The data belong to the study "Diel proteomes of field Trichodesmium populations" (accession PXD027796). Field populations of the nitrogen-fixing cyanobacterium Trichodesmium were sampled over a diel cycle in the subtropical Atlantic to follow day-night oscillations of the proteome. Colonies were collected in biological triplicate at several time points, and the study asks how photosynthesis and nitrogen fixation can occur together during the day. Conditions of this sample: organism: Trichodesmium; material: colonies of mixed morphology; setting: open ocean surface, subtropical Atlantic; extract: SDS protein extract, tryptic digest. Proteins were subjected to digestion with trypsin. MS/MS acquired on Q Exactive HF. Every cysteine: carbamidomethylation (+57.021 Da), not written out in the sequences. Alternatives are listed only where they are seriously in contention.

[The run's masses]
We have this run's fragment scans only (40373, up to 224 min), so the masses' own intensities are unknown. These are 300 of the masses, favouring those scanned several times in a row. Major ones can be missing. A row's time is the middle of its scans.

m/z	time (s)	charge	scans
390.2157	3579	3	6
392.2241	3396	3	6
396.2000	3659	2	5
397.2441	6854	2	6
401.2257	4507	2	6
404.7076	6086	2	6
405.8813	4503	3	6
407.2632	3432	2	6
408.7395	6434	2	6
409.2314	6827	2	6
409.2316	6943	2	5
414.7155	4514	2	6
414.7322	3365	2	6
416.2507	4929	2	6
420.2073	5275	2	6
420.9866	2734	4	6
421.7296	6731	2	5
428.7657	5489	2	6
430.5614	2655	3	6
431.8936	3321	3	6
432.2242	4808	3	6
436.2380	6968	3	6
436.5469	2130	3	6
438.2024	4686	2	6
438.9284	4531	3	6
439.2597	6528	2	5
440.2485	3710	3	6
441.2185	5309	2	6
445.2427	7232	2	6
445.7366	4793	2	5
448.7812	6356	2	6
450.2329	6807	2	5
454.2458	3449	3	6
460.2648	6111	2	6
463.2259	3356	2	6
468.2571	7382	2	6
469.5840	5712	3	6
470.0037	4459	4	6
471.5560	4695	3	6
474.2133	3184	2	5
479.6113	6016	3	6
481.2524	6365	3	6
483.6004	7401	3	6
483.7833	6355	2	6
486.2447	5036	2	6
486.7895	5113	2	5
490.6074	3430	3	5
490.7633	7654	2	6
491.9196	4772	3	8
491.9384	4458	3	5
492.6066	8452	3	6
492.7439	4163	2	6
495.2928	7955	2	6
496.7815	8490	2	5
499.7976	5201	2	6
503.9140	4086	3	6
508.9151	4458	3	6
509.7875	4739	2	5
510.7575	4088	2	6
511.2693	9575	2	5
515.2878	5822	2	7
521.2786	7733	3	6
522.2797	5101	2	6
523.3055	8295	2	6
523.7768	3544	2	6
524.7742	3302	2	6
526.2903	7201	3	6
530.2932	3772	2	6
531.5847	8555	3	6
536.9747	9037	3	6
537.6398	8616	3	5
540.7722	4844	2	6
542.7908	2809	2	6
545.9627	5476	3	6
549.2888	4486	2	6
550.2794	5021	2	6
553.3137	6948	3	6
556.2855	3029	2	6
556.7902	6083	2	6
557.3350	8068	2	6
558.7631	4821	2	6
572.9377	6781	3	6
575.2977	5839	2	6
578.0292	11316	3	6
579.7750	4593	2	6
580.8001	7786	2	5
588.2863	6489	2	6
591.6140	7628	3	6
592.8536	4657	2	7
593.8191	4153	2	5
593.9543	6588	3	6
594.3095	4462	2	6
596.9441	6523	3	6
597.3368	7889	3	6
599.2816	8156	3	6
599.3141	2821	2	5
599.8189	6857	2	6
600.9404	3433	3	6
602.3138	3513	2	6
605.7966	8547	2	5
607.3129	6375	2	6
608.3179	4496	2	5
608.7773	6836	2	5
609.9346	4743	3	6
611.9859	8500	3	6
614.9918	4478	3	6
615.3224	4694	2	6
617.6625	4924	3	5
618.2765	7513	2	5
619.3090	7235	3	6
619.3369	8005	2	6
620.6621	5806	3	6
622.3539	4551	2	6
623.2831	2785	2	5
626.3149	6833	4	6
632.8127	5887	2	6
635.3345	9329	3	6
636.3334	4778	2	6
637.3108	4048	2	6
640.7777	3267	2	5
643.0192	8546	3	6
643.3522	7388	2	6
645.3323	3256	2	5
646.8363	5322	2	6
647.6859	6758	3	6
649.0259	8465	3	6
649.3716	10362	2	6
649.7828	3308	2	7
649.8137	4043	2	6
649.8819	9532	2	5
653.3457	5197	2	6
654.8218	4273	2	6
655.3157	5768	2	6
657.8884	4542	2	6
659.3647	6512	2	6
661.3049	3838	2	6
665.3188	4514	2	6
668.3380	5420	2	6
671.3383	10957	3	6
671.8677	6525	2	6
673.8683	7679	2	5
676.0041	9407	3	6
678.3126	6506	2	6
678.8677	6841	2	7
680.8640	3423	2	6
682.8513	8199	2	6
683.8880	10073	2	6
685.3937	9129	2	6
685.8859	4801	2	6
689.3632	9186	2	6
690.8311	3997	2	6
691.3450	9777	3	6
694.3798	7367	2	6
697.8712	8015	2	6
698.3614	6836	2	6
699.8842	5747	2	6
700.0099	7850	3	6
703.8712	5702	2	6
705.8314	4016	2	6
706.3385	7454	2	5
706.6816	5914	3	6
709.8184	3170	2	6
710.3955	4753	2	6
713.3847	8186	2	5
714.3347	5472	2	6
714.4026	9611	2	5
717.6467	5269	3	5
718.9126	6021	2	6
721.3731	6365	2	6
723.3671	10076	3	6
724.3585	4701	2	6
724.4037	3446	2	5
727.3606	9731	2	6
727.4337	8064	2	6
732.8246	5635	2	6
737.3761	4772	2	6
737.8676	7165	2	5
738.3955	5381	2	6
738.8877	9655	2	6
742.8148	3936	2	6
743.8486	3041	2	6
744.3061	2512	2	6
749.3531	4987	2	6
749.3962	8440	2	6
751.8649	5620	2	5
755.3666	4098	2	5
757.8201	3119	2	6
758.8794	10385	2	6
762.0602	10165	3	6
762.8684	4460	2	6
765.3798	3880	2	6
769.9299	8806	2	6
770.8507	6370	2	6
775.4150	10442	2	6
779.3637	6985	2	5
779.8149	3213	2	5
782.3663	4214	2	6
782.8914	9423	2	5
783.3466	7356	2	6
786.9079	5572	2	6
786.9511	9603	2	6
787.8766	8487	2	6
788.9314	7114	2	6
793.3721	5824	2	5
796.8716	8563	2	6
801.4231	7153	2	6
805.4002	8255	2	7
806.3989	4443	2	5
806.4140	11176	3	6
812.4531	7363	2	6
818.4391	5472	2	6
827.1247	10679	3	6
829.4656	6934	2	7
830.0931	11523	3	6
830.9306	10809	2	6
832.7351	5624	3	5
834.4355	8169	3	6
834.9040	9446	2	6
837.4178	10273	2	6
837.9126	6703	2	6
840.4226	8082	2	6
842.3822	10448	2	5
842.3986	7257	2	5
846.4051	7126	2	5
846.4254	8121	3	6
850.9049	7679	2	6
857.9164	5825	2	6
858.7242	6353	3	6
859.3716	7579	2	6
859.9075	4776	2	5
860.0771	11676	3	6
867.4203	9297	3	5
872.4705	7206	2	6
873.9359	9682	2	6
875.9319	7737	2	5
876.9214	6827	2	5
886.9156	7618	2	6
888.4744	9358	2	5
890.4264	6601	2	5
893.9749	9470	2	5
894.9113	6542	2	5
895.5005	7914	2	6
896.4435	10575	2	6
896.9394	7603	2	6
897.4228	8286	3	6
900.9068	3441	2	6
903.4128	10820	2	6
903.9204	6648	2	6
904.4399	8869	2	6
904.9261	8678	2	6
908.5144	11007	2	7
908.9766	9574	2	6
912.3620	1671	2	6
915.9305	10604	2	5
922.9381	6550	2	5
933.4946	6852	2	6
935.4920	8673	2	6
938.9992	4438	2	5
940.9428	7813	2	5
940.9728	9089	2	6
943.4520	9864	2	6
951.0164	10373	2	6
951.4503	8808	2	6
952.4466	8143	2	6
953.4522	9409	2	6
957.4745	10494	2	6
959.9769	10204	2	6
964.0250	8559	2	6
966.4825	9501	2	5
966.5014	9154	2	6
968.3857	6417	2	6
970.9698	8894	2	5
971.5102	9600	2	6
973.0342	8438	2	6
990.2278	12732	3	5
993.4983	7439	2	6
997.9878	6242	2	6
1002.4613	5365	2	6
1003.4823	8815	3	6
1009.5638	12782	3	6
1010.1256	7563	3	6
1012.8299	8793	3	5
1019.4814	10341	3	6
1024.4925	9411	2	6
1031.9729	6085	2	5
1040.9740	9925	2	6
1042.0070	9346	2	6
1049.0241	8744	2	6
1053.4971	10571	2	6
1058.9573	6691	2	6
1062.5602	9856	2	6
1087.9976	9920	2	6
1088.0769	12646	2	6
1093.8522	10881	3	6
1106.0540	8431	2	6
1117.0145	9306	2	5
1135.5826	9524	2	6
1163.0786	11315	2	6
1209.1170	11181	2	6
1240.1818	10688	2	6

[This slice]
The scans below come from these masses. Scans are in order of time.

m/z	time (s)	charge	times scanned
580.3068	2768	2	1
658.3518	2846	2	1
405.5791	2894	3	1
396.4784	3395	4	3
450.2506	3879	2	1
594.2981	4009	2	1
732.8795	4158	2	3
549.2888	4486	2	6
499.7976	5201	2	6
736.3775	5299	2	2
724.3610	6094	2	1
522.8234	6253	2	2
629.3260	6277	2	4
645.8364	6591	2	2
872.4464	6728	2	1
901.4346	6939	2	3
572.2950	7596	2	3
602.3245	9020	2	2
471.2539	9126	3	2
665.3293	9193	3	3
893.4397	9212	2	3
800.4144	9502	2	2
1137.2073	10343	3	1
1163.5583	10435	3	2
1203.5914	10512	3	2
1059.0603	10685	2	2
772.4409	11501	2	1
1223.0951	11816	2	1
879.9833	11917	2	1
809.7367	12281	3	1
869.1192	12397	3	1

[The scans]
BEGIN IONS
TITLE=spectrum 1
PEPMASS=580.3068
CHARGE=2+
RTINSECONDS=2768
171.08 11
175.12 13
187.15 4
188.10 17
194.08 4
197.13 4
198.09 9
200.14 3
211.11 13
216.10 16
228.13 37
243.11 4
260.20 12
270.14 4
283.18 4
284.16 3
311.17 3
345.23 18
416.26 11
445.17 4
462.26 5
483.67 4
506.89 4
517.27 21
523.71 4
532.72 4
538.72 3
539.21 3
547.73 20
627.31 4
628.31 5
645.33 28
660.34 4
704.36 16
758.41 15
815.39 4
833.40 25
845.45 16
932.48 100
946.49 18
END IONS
Candidate: VQSSIQGDAVR
How sure: secure, 99%
Annotated peaks: {"932.48": "y9", "228.13": "b2", "645.33": "y6", "517.27": "y5", "345.23": "y3", "188.10": "int. QS-28", "216.10": "int. QS", "845.45": "y8", "758.41": "y7", "211.11": "b2-17", "175.12": "y1", "198.09": "int. QS-18", "628.31": "y6-17", "815.39": "b8", "627.31": "y6-18", "200.14": "a2"}

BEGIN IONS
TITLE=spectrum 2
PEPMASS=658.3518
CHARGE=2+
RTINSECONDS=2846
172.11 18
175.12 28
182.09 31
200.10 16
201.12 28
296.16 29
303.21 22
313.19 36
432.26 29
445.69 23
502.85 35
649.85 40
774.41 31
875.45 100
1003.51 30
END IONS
Candidate: QAIQTNLDEKR
How sure: secure, 99%
Annotated peaks: {"875.45": "y7", "649.85": "precursor-17^2", "313.19": "b3", "182.09": "b2-18", "774.41": "y6", "1003.51": "y8", "296.16": "b3-17", "432.26": "y3", "175.12": "y1", "303.21": "y2", "172.11": "a2", "200.10": "b2"}

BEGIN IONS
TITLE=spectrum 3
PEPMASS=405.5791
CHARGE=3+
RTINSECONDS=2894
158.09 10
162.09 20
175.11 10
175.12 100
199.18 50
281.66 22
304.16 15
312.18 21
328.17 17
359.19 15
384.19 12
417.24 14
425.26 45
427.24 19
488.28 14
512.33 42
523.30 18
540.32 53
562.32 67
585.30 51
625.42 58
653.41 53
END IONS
Candidate: RNGVLLHIHR
How sure: secure, 99%
Annotated peaks: {"175.12": "y1", "562.32": "y4", "625.42": "a6", "540.32": "b5", "653.41": "b6", "425.26": "y3", "512.33": "a5", "281.66": "y4^2", "312.18": "y2", "427.24": "b4", "523.30": "b5-17", "328.17": "b3", "158.09": "y1-17"}

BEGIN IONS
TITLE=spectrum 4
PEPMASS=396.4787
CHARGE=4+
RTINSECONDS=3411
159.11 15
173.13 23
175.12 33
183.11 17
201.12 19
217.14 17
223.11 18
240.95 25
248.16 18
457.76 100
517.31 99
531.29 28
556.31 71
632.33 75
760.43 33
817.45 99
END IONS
Candidate: LKQDAIPGKDTQLR
How sure: secure, 99%
Annotated peaks: {"457.76": "y8^2", "517.31": "y4", "817.45": "y7", "632.33": "y5", "556.31": "b5", "175.12": "y1", "760.43": "y6"}

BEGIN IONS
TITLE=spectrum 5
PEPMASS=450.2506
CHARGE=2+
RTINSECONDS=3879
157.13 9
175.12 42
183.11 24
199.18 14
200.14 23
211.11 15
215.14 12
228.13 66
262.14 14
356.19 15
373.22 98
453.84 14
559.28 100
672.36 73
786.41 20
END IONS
Candidate: LNLGEPTR
How sure: favoured, 75%
Runners-up: INLASPER, outside chance, 25%
Annotated peaks, taking the likeliest candidate: {"559.28": "y5", "373.22": "y3", "672.36": "y6", "228.13": "b2", "175.12": "y1", "200.14": "a2", "786.41": "y7", "356.19": "y3-17", "211.11": "b2-17"}

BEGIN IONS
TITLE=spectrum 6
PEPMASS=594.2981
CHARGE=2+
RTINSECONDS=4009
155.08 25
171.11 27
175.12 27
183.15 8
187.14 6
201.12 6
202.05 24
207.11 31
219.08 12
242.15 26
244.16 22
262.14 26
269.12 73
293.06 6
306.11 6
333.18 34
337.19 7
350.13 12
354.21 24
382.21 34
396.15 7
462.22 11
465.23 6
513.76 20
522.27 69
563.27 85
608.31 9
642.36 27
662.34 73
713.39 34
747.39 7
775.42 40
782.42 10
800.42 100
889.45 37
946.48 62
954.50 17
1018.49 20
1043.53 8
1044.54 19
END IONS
Candidate: GSPGNLVTEADK
How sure: secure, 99%
Annotated peaks: {"563.27": "y5", "662.34": "y6", "269.12": "int. PGN", "522.27": "y10^2", "946.48": "y9", "775.42": "y7", "889.45": "y8", "382.21": "int. PGNL", "333.18": "y3", "262.14": "y2", "155.08": "int. PG", "513.76": "y10-17^2", "462.22": "y4", "608.31": "b7-17", "1043.53": "y10", "396.15": "b5-17", "465.23": "y9-17^2", "201.12": "int. VT"}

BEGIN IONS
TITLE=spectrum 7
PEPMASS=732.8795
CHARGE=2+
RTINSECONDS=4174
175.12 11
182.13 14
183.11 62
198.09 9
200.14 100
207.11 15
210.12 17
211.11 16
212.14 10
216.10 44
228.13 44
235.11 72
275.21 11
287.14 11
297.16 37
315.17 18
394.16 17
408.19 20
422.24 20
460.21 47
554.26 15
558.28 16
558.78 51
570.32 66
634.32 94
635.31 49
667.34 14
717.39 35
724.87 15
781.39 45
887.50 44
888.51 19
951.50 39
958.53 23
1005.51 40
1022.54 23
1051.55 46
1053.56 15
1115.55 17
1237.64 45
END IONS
Candidate: QVSQAGIFPDM[Oxidation]KK
How sure: secure, 99%
Annotated peaks: {"200.14": "a2", "634.32": "y5", "570.32": "y5-64", "781.39": "y6", "1237.64": "y11", "216.10": "int. SQ", "887.50": "y8-64", "228.13": "b2", "1005.51": "y9-17", "951.50": "y8", "297.16": "b3-18", "717.39": "y6-64", "958.53": "y9-64", "1022.54": "y9", "422.24": "y3", "315.17": "b3", "210.12": "b2-18", "211.11": "b2-17", "554.26": "b6-17", "667.34": "b7-17", "287.14": "int. SQA", "275.21": "y2", "198.09": "int. SQ-18"}

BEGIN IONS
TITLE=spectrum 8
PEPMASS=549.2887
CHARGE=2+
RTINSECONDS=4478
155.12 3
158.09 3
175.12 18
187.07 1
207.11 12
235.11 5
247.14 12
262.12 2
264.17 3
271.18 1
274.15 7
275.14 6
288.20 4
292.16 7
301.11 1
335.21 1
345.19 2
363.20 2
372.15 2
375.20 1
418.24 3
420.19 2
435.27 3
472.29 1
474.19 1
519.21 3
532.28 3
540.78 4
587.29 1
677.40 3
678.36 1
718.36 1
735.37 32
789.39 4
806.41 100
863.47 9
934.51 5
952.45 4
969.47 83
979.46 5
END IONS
Candidate: KYAGENFLR
How sure: secure, 99%
Annotated peaks: {"806.41": "y7", "969.47": "y8", "735.37": "y6", "175.12": "y1", "207.11": "int. YA-28", "274.15": "b2-18", "292.16": "b2", "275.14": "b5^2", "235.11": "int. YA", "540.78": "precursor-17^2", "952.45": "y8-17", "789.39": "y7-17", "288.20": "y2", "435.27": "y3", "532.28": "y4-17", "158.09": "y1-17", "264.17": "a2", "418.24": "y3-17", "345.19": "b3-18", "262.12": "int. NF", "372.15": "int. AGEN", "363.20": "b3", "301.11": "int. GEN", "187.07": "int. GE", "271.18": "y2-17", "678.36": "y5", "335.21": "a3", "718.36": "y6-17", "375.20": "int. NFL"}

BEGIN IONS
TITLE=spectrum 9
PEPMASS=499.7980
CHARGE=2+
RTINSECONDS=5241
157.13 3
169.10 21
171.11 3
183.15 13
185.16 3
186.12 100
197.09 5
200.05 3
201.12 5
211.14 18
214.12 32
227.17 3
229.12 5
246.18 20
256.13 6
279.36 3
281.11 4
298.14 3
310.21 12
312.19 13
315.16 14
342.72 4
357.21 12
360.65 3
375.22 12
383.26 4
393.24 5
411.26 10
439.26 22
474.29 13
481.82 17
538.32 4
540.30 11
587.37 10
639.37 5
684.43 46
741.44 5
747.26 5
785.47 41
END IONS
Candidate: NVTPLVEVK
How sure: secure, 99%
Annotated peaks: {"186.12": "a2", "684.43": "y6", "785.47": "y7", "214.12": "b2", "439.26": "int. PLVE", "246.18": "y2", "211.14": "int. PL", "315.16": "b3", "474.29": "y4", "312.19": "int. TPL", "183.15": "int. PL-28", "375.22": "y3", "310.21": "int. PLV", "357.21": "y3-18", "411.26": "int. VTPL", "587.37": "y5", "201.12": "int. VT", "229.12": "int. VE", "197.09": "b2-17", "393.24": "y7^2", "342.72": "y6^2", "538.32": "int. PLVEV", "298.14": "b3-17"}

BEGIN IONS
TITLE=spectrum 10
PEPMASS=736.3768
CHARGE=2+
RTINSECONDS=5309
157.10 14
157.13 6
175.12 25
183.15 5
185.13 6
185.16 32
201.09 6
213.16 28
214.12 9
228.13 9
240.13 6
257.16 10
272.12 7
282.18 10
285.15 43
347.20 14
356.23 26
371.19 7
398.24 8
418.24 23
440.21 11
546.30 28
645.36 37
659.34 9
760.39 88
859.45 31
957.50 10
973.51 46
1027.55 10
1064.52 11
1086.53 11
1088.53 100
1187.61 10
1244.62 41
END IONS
Candidate: AGVGVDNVDVQAATR
How sure: secure, 99%
Annotated peaks: {"1088.53": "y10", "760.39": "y7", "973.51": "y9", "285.15": "b4", "1244.62": "y12", "645.36": "y6", "859.45": "y8", "546.30": "y5", "175.12": "y1", "418.24": "y4", "347.20": "y3", "157.10": "int. GV", "1187.61": "y11", "257.16": "a4", "228.13": "b3", "214.12": "int. NV", "272.12": "int. GVD", "371.19": "int. VGVD"}

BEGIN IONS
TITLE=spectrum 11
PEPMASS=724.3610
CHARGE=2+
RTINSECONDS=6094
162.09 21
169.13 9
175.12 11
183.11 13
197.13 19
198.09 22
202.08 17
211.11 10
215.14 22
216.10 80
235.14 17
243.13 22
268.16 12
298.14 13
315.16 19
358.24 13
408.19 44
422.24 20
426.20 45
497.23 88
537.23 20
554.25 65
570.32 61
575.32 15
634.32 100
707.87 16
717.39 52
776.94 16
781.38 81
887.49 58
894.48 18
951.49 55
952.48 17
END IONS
Relative to scan 7, this peptide measures about 17.04 Da lighter. The peaks in common include scan 7's y3, y5, y6 and y8. Shifted by that mass: that scan's b3 to 298.14.
Candidate: [Gln->pyro-Glu]-QVSQAGIFPDM[Oxidation]KK
How sure: probable, 90%
Annotated peaks: {"634.32": "y5", "497.23": "b5", "781.38": "y6", "216.10": "int. SQ", "554.25": "b6", "570.32": "y5-64", "887.49": "y8-64", "951.49": "y8", "717.39": "y6-64", "426.20": "b4", "408.19": "b4-18", "198.09": "int. SQ-18", "422.24": "y3", "537.23": "b6-17", "315.16": "int. VSQ", "894.48": "y7", "298.14": "b3", "358.24": "y3-64", "183.11": "a2", "211.11": "b2"}

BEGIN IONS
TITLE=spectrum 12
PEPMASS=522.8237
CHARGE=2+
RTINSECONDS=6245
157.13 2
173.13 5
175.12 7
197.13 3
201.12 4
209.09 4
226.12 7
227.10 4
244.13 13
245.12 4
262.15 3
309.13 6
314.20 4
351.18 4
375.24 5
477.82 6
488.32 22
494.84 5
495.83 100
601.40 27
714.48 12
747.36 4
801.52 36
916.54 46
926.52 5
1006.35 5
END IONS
Candidate: KDSLLLLSR
How sure: secure, 99%
Annotated peaks: {"916.54": "y8", "801.52": "y7", "601.40": "y5", "488.32": "y4", "244.13": "b2", "714.48": "y6", "175.12": "y1", "226.12": "b2-18", "375.24": "y3", "173.13": "int. SL-28", "314.20": "int. SLL", "227.10": "b2-17", "245.12": "y2-17", "201.12": "int. SL", "262.15": "y2"}

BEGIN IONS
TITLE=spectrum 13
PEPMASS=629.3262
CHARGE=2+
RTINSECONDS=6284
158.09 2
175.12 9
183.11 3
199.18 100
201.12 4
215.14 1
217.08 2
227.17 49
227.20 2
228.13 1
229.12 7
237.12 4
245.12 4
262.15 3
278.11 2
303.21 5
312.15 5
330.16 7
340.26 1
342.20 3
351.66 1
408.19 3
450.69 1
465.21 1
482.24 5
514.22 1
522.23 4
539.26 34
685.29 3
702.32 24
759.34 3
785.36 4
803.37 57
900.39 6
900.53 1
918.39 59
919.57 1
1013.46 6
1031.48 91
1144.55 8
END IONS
Candidate: IIIDTYGGYSR
How sure: secure, 99%
Annotated peaks: {"199.18": "a2", "1031.48": "y9", "918.39": "y8", "803.37": "y7", "227.17": "b2", "539.26": "y5", "702.32": "y6", "175.12": "y1", "1144.55": "y10", "229.12": "int. ID", "330.16": "int. IDT", "900.39": "y8-18", "1013.46": "y9-18", "312.15": "int. IDT-18", "482.24": "y4", "201.12": "int. ID-28", "245.12": "y2-17", "785.36": "y7-18", "522.23": "y5-17", "685.29": "y6-17", "342.20": "int. IID", "262.15": "y2", "408.19": "y3-17", "278.11": "int. YGG", "158.09": "y1-17", "217.08": "int. DT", "465.21": "y4-17", "450.69": "y8-18^2", "351.66": "y6^2", "340.26": "b3"}

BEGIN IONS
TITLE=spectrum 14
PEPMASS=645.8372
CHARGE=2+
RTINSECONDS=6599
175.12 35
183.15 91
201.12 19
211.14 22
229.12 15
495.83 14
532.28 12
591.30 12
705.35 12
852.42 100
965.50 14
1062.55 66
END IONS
Candidate: VEPIFNSSIER
How sure: secure, 99%
Annotated peaks: {"852.42": "y7", "183.15": "int. PI-28", "1062.55": "y9", "175.12": "y1", "211.14": "int. PI", "201.12": "a2", "229.12": "b2", "965.50": "y8", "591.30": "y5", "705.35": "y6"}

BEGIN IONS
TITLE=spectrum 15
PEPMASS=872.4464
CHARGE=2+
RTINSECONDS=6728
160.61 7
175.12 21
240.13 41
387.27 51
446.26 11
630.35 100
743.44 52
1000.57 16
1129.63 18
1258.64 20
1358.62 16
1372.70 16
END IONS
Candidate: GSLNNEEEKIGADIVR
How sure: secure, 99%
Annotated peaks: {"630.35": "y6", "743.44": "y7", "387.27": "y3", "240.13": "b3-18", "175.12": "y1", "1129.63": "y10", "1000.57": "y9", "1372.70": "y12"}

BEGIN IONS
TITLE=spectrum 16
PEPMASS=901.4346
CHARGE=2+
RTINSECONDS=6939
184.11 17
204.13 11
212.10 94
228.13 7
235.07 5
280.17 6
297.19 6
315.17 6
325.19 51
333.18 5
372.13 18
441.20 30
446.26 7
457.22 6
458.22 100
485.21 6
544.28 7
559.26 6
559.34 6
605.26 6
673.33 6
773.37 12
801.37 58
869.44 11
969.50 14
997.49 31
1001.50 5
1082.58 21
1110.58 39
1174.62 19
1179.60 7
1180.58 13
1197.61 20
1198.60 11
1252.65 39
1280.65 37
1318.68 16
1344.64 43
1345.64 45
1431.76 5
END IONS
Candidate: GLDRETEPVLSM[Oxidation]PNLD
How sure: probable, 90%
Annotated peaks: {"458.22": "y4", "212.10": "int. PN", "801.37": "b7", "325.19": "int. PNL", "1345.64": "b12 iso1", "1344.64": "b12", "1110.58": "b10", "1280.65": "b12-64", "997.49": "b9", "441.20": "y4-17", "1197.61": "b11", "184.11": "int. PN-28", "969.50": "a9", "1180.58": "b11-17", "869.44": "precursor-64^2", "544.28": "int. PVLSM[Oxidation]", "228.13": "int. NL", "1179.60": "b11-18", "605.26": "y5", "1001.50": "y9", "235.07": "int. SM[Oxidation]"}

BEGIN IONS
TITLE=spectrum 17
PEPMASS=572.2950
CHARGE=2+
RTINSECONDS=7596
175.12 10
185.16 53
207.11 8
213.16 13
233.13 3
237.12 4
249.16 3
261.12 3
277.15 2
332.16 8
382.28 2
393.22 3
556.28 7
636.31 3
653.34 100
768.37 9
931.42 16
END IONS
Candidate: VIYDPYAFR
How sure: secure, 99%
Annotated peaks: {"653.34": "y5", "185.16": "a2", "931.42": "y7", "213.16": "b2", "175.12": "y1", "768.37": "y6", "332.16": "int. PYA", "556.28": "y4", "249.16": "int. IY-28", "261.12": "int. PY", "393.22": "y3", "233.13": "int. PY-28", "636.31": "y5-17", "277.15": "int. IY"}

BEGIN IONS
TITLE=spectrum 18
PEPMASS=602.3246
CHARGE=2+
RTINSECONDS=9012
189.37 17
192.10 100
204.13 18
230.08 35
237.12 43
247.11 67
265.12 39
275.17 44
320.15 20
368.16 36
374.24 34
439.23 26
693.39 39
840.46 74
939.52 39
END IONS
Candidate: YTVFGYVVAGK
How sure: secure, 99%
Annotated peaks: {"840.46": "y8", "247.11": "b2-18", "275.17": "y3", "237.12": "a2", "939.52": "y9", "693.39": "y7", "265.12": "b2", "368.16": "int. FGY", "374.24": "y4", "204.13": "y2"}

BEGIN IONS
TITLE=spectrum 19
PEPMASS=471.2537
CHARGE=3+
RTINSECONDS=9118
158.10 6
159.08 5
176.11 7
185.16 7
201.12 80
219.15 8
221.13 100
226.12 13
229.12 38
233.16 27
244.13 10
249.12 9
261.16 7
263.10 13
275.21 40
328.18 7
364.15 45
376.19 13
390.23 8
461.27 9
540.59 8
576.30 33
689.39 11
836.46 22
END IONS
Candidate: TFDLVFIDADKK
How sure: secure, 99%
Annotated peaks: {"221.13": "a2", "201.12": "int. DL-28", "364.15": "b3", "275.21": "y2", "229.12": "int. DL", "576.30": "b5", "233.16": "int. FI-28", "836.46": "b7", "376.19": "int. FDL", "263.10": "int. FD", "689.39": "y6", "244.13": "int. DK", "461.27": "y4", "249.12": "b2", "390.23": "y3", "261.16": "int. FI", "328.18": "int. DLV"}

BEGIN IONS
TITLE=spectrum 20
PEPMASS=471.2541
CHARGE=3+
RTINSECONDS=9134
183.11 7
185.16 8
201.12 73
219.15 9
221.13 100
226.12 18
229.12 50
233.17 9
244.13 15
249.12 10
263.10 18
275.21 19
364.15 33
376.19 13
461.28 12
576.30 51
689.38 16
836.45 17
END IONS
The same precursor as scan 19 and at about the same time. Shared peaks include scan 19's b2, b3, b5, b7, y2, y4 and y6.
Candidate: TFDLVFIDADKK
How sure: secure, 99%
Annotated peaks: {"221.13": "a2", "201.12": "int. DL-28", "576.30": "b5", "229.12": "int. DL", "364.15": "b3", "275.21": "y2", "263.10": "int. FD", "836.45": "b7", "689.38": "y6", "244.13": "int. DK", "376.19": "int. FDL", "461.28": "y4", "249.12": "b2"}

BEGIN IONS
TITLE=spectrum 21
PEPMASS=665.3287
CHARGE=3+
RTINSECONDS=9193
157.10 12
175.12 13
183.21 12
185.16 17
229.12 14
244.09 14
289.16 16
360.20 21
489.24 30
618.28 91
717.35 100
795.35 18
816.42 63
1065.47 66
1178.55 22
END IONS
Candidate: ENIWDHAAGAIVVEEAGGR
How sure: secure, 99%
Annotated peaks: {"717.35": "y7", "618.28": "y6", "1065.47": "b10", "816.42": "y8", "489.24": "y5", "1178.55": "b11", "360.20": "y4", "795.35": "b6", "289.16": "y3", "244.09": "b2", "229.12": "int. VE", "175.12": "y1"}

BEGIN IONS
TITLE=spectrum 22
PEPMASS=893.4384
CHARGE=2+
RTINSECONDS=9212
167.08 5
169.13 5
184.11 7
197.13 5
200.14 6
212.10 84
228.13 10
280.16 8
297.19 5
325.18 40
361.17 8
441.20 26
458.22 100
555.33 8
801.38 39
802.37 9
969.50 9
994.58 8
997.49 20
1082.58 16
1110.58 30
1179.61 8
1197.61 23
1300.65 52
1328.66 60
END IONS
Compared with scan 16, the neutral mass is about 15.99 Da lighter. The peaks in common include scan 16's b7, b9, b10, b11 and y4. Moved by the same mass: that scan's b12 to 1328.66.
Candidate: GLDRETEPVLSMPNLD
How sure: probable, 90%
Annotated peaks: {"458.22": "y4", "212.10": "int. PN", "1328.66": "b12", "1300.65": "a12", "325.18": "int. PNL", "801.38": "b7", "1110.58": "b10", "441.20": "y4-17", "1197.61": "b11", "997.49": "b9", "1082.58": "a10", "228.13": "int. NL", "969.50": "a9", "361.17": "y3", "1179.61": "b11-18", "184.11": "int. PN-28", "200.14": "int. NL-28", "197.13": "int. PV", "169.13": "int. PV-28"}

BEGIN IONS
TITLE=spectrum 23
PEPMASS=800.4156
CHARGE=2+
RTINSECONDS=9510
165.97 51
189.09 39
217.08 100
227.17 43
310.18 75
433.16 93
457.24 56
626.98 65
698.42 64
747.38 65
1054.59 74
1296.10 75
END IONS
Candidate: TDDTLQLDKLFYK
How sure: secure, 99%
Annotated peaks: {"217.08": "b2", "433.16": "b4", "310.18": "y2", "1054.59": "y8", "698.42": "y5", "457.24": "y3", "189.09": "a2"}

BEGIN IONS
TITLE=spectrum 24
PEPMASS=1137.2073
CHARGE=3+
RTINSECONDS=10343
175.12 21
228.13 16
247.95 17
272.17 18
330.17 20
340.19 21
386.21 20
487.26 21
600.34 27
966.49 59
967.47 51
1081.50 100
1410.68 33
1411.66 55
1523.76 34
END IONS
Candidate: AAEYM[Oxidation]THAPNGSINSVGGIITDIN[Deamidated]GFNYVNPR
How sure: uncertain, 40%
Runners-up: AAEYMTHAP[Oxidation]NGSINSVGGIITDIN[Deamidated]GFNYVNPR, outside chance, 5%; AAEYMTH[Oxidation]APNGSINSVGGIITDIN[Deamidated]GFNYVNPR, outside chance, 5%; AAEYM[Oxidation]THAPNGSINSVGGIITDINGFN[Deamidated]YVNPR, outside chance, 5%
Annotated peaks, taking the likeliest candidate: {"1081.50": "y9", "966.49": "y8", "1523.76": "y13", "1410.68": "y12", "175.12": "y1", "386.21": "y3", "330.17": "int. ITD", "272.17": "y2", "228.13": "int. IN"}

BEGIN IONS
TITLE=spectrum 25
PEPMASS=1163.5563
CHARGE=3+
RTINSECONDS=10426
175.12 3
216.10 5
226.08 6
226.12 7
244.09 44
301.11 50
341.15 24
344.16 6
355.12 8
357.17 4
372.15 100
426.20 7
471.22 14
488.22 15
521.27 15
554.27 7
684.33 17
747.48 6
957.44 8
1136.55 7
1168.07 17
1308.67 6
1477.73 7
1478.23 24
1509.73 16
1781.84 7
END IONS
Candidate: NEGAVPQDFPVPFAHTPSFVGSHITGYDNM[Oxidation]LK
How sure: probable, 90%
Annotated peaks: {"372.15": "b4", "301.11": "b3", "244.09": "b2", "341.15": "int. PQD", "684.33": "int. PQDFPV", "1168.07": "y21^2", "1509.73": "y27^2", "521.27": "y4", "488.22": "int. PQDF", "471.22": "b5", "957.44": "y8", "355.12": "b4-17", "1781.84": "y16", "554.27": "int. PFAHT", "226.12": "int. PQ", "344.16": "a4", "226.08": "b2-18", "216.10": "a2", "357.17": "int. EGAV"}

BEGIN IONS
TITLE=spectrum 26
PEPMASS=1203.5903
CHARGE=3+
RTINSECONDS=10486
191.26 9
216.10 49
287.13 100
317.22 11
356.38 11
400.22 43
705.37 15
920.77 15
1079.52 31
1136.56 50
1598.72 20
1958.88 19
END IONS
Candidate: SQALIDGAATAVYNKFPYTTTMQGPNYASTEIGK
How sure: uncertain, 60%
Annotated peaks: {"287.13": "b3", "1136.56": "y11", "216.10": "b2", "400.22": "b4", "1079.52": "y10", "1958.88": "y18", "705.37": "y7", "317.22": "y3"}

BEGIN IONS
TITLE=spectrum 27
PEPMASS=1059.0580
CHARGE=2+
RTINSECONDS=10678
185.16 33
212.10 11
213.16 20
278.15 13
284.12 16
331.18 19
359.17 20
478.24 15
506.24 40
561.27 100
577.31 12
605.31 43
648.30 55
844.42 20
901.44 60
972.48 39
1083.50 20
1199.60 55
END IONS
Candidate: VLTPGGFFVVQAGPVSPGEMK
How sure: probable, 90%
Annotated peaks: {"561.27": "y5", "901.44": "y9", "1199.60": "y12", "648.30": "y6", "506.24": "int. PGGFF", "972.48": "y10", "185.16": "a2", "359.17": "int. PGGF", "844.42": "y8", "1083.50": "y11-17", "213.16": "b2", "284.12": "int. PGE", "278.15": "y2", "212.10": "int. PGG"}

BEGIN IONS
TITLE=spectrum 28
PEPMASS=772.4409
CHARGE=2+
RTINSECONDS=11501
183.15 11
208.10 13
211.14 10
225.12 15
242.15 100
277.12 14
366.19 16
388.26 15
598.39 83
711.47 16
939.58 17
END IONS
Candidate: LQFESLDLPLLQK
How sure: probable, 90%
Annotated peaks: {"242.15": "b2", "598.39": "y5", "939.58": "y8", "711.47": "y6", "225.12": "b2-17", "388.26": "y3", "277.12": "int. FE", "183.15": "int. LP-28", "211.14": "int. LP"}

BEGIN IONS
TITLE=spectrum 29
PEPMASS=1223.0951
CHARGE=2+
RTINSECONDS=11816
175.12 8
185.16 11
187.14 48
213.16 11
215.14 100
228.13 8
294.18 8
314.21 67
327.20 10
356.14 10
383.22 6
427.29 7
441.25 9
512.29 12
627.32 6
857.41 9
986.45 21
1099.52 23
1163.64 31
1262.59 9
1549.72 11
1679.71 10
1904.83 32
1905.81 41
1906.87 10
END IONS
Candidate: TIVINPEETDAYLEETDAFFK
How sure: probable, 90%
Annotated peaks: {"215.14": "b2", "314.21": "b3", "187.14": "a2", "1904.83": "y16", "1099.52": "y9", "986.45": "y8", "512.29": "y4", "1549.72": "y13", "213.16": "int. IV", "185.16": "int. IV-28", "356.14": "int. PEE", "327.20": "int. VIN", "1262.59": "y10", "441.25": "y3", "857.41": "y7", "228.13": "int. IN", "294.18": "y2", "427.29": "b4", "627.32": "y5"}

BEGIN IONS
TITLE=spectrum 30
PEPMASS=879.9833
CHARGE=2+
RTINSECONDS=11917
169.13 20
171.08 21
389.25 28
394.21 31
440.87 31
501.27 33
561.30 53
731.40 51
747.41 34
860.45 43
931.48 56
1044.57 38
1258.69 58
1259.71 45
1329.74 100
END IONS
Candidate: STAGIATLLAEGIGDTIR
How sure: probable, 90%
Annotated peaks: {"1329.74": "y13", "1258.69": "y12", "931.48": "y9", "561.30": "y5", "731.40": "y7", "860.45": "y8", "1044.57": "y10", "501.27": "b6", "389.25": "y3", "171.08": "b2-18"}

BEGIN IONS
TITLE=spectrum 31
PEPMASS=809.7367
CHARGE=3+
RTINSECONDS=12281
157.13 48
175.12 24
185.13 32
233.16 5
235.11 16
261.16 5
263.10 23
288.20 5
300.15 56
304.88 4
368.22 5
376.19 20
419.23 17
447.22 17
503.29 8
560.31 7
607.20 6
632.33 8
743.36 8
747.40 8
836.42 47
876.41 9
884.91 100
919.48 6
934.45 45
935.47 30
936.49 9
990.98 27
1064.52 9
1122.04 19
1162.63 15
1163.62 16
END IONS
Candidate: ALDFIVPGEWDNLVGFENTIR plus a sodium ion in place of a proton (+21.982 Da), site not determined
How sure: probable, 90%
Annotated peaks: {"884.91": "y15^2", "300.15": "b3", "157.13": "a2", "836.42": "y7", "934.45": "y16^2", "185.13": "b2", "990.98": "y17^2", "175.12": "y1", "263.10": "int. DF", "376.19": "int. LDF", "1122.04": "y19^2", "419.23": "a4", "447.22": "b4", "1163.62": "y10 iso1", "235.11": "int. DF-28", "1162.63": "y10", "876.41": "y15-17^2", "1064.52": "y18^2", "743.36": "y12^2", "632.33": "y5", "503.29": "y4", "560.31": "b5", "233.16": "int. FI-28", "261.16": "int. FI", "288.20": "y2"}

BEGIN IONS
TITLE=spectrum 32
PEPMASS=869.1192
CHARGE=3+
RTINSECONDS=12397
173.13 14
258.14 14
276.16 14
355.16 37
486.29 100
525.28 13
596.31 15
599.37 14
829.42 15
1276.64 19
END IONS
Candidate: SLPEQVAAIYSGINGYLDDIPLEK
How sure: uncertain, 60%
Annotated peaks: {"486.29": "y4", "355.16": "int. PEQ", "1276.64": "y11", "829.42": "y7", "258.14": "y2-18", "173.13": "a2", "276.16": "y2", "599.37": "y5"}

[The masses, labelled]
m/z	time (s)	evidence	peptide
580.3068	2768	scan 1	VQSSIQGDAVR
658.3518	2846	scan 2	QAIQTNLDEKR
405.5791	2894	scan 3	RNGVLLHIHR
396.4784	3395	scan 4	LKQDAIPGKDTQLR
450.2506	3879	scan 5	LNLGEPTR (uncertain)
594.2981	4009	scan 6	GSPGNLVTEADK
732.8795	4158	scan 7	QVSQAGIFPDM[Oxidation]KK
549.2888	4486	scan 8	KYAGENFLR
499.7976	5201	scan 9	NVTPLVEVK
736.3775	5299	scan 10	AGVGVDNVDVQAATR
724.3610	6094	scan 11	[Gln->pyro-Glu]-QVSQAGIFPDM[Oxidation]KK
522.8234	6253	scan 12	KDSLLLLSR
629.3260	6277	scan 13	IIIDTYGGYSR
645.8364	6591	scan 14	VEPIFNSSIER
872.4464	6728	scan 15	GSLNNEEEKIGADIVR
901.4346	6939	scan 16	GLDRETEPVLSM[Oxidation]PNLD
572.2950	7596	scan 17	VIYDPYAFR
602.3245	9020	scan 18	YTVFGYVVAGK
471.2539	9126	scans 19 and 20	TFDLVFIDADKK
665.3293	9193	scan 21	ENIWDHAAGAIVVEEAGGR
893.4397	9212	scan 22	GLDRETEPVLSMPNLD
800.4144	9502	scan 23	TDDTLQLDKLFYK
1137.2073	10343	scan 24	AAEYM[Oxidation]THAPNGSINSVGGIITDIN[Deamidated]GFNYVNPR (only a guess)
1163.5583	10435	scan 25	NEGAVPQDFPVPFAHTPSFVGSHITGYDNM[Oxidation]LK
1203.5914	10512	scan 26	SQALIDGAATAVYNKFPYTTTMQGPNYASTEIGK (uncertain)
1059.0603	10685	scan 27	VLTPGGFFVVQAGPVSPGEMK
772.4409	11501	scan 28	LQFESLDLPLLQK
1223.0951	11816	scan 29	TIVINPEETDAYLEETDAFFK
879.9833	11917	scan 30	STAGIATLLAEGIGDTIR
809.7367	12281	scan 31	ALDFIVPGEWDNLVGFENTIR + a sodium ion in place of a proton (+21.982 Da) (site open)
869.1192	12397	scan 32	SLPEQVAAIYSGINGYLDDIPLEK (uncertain)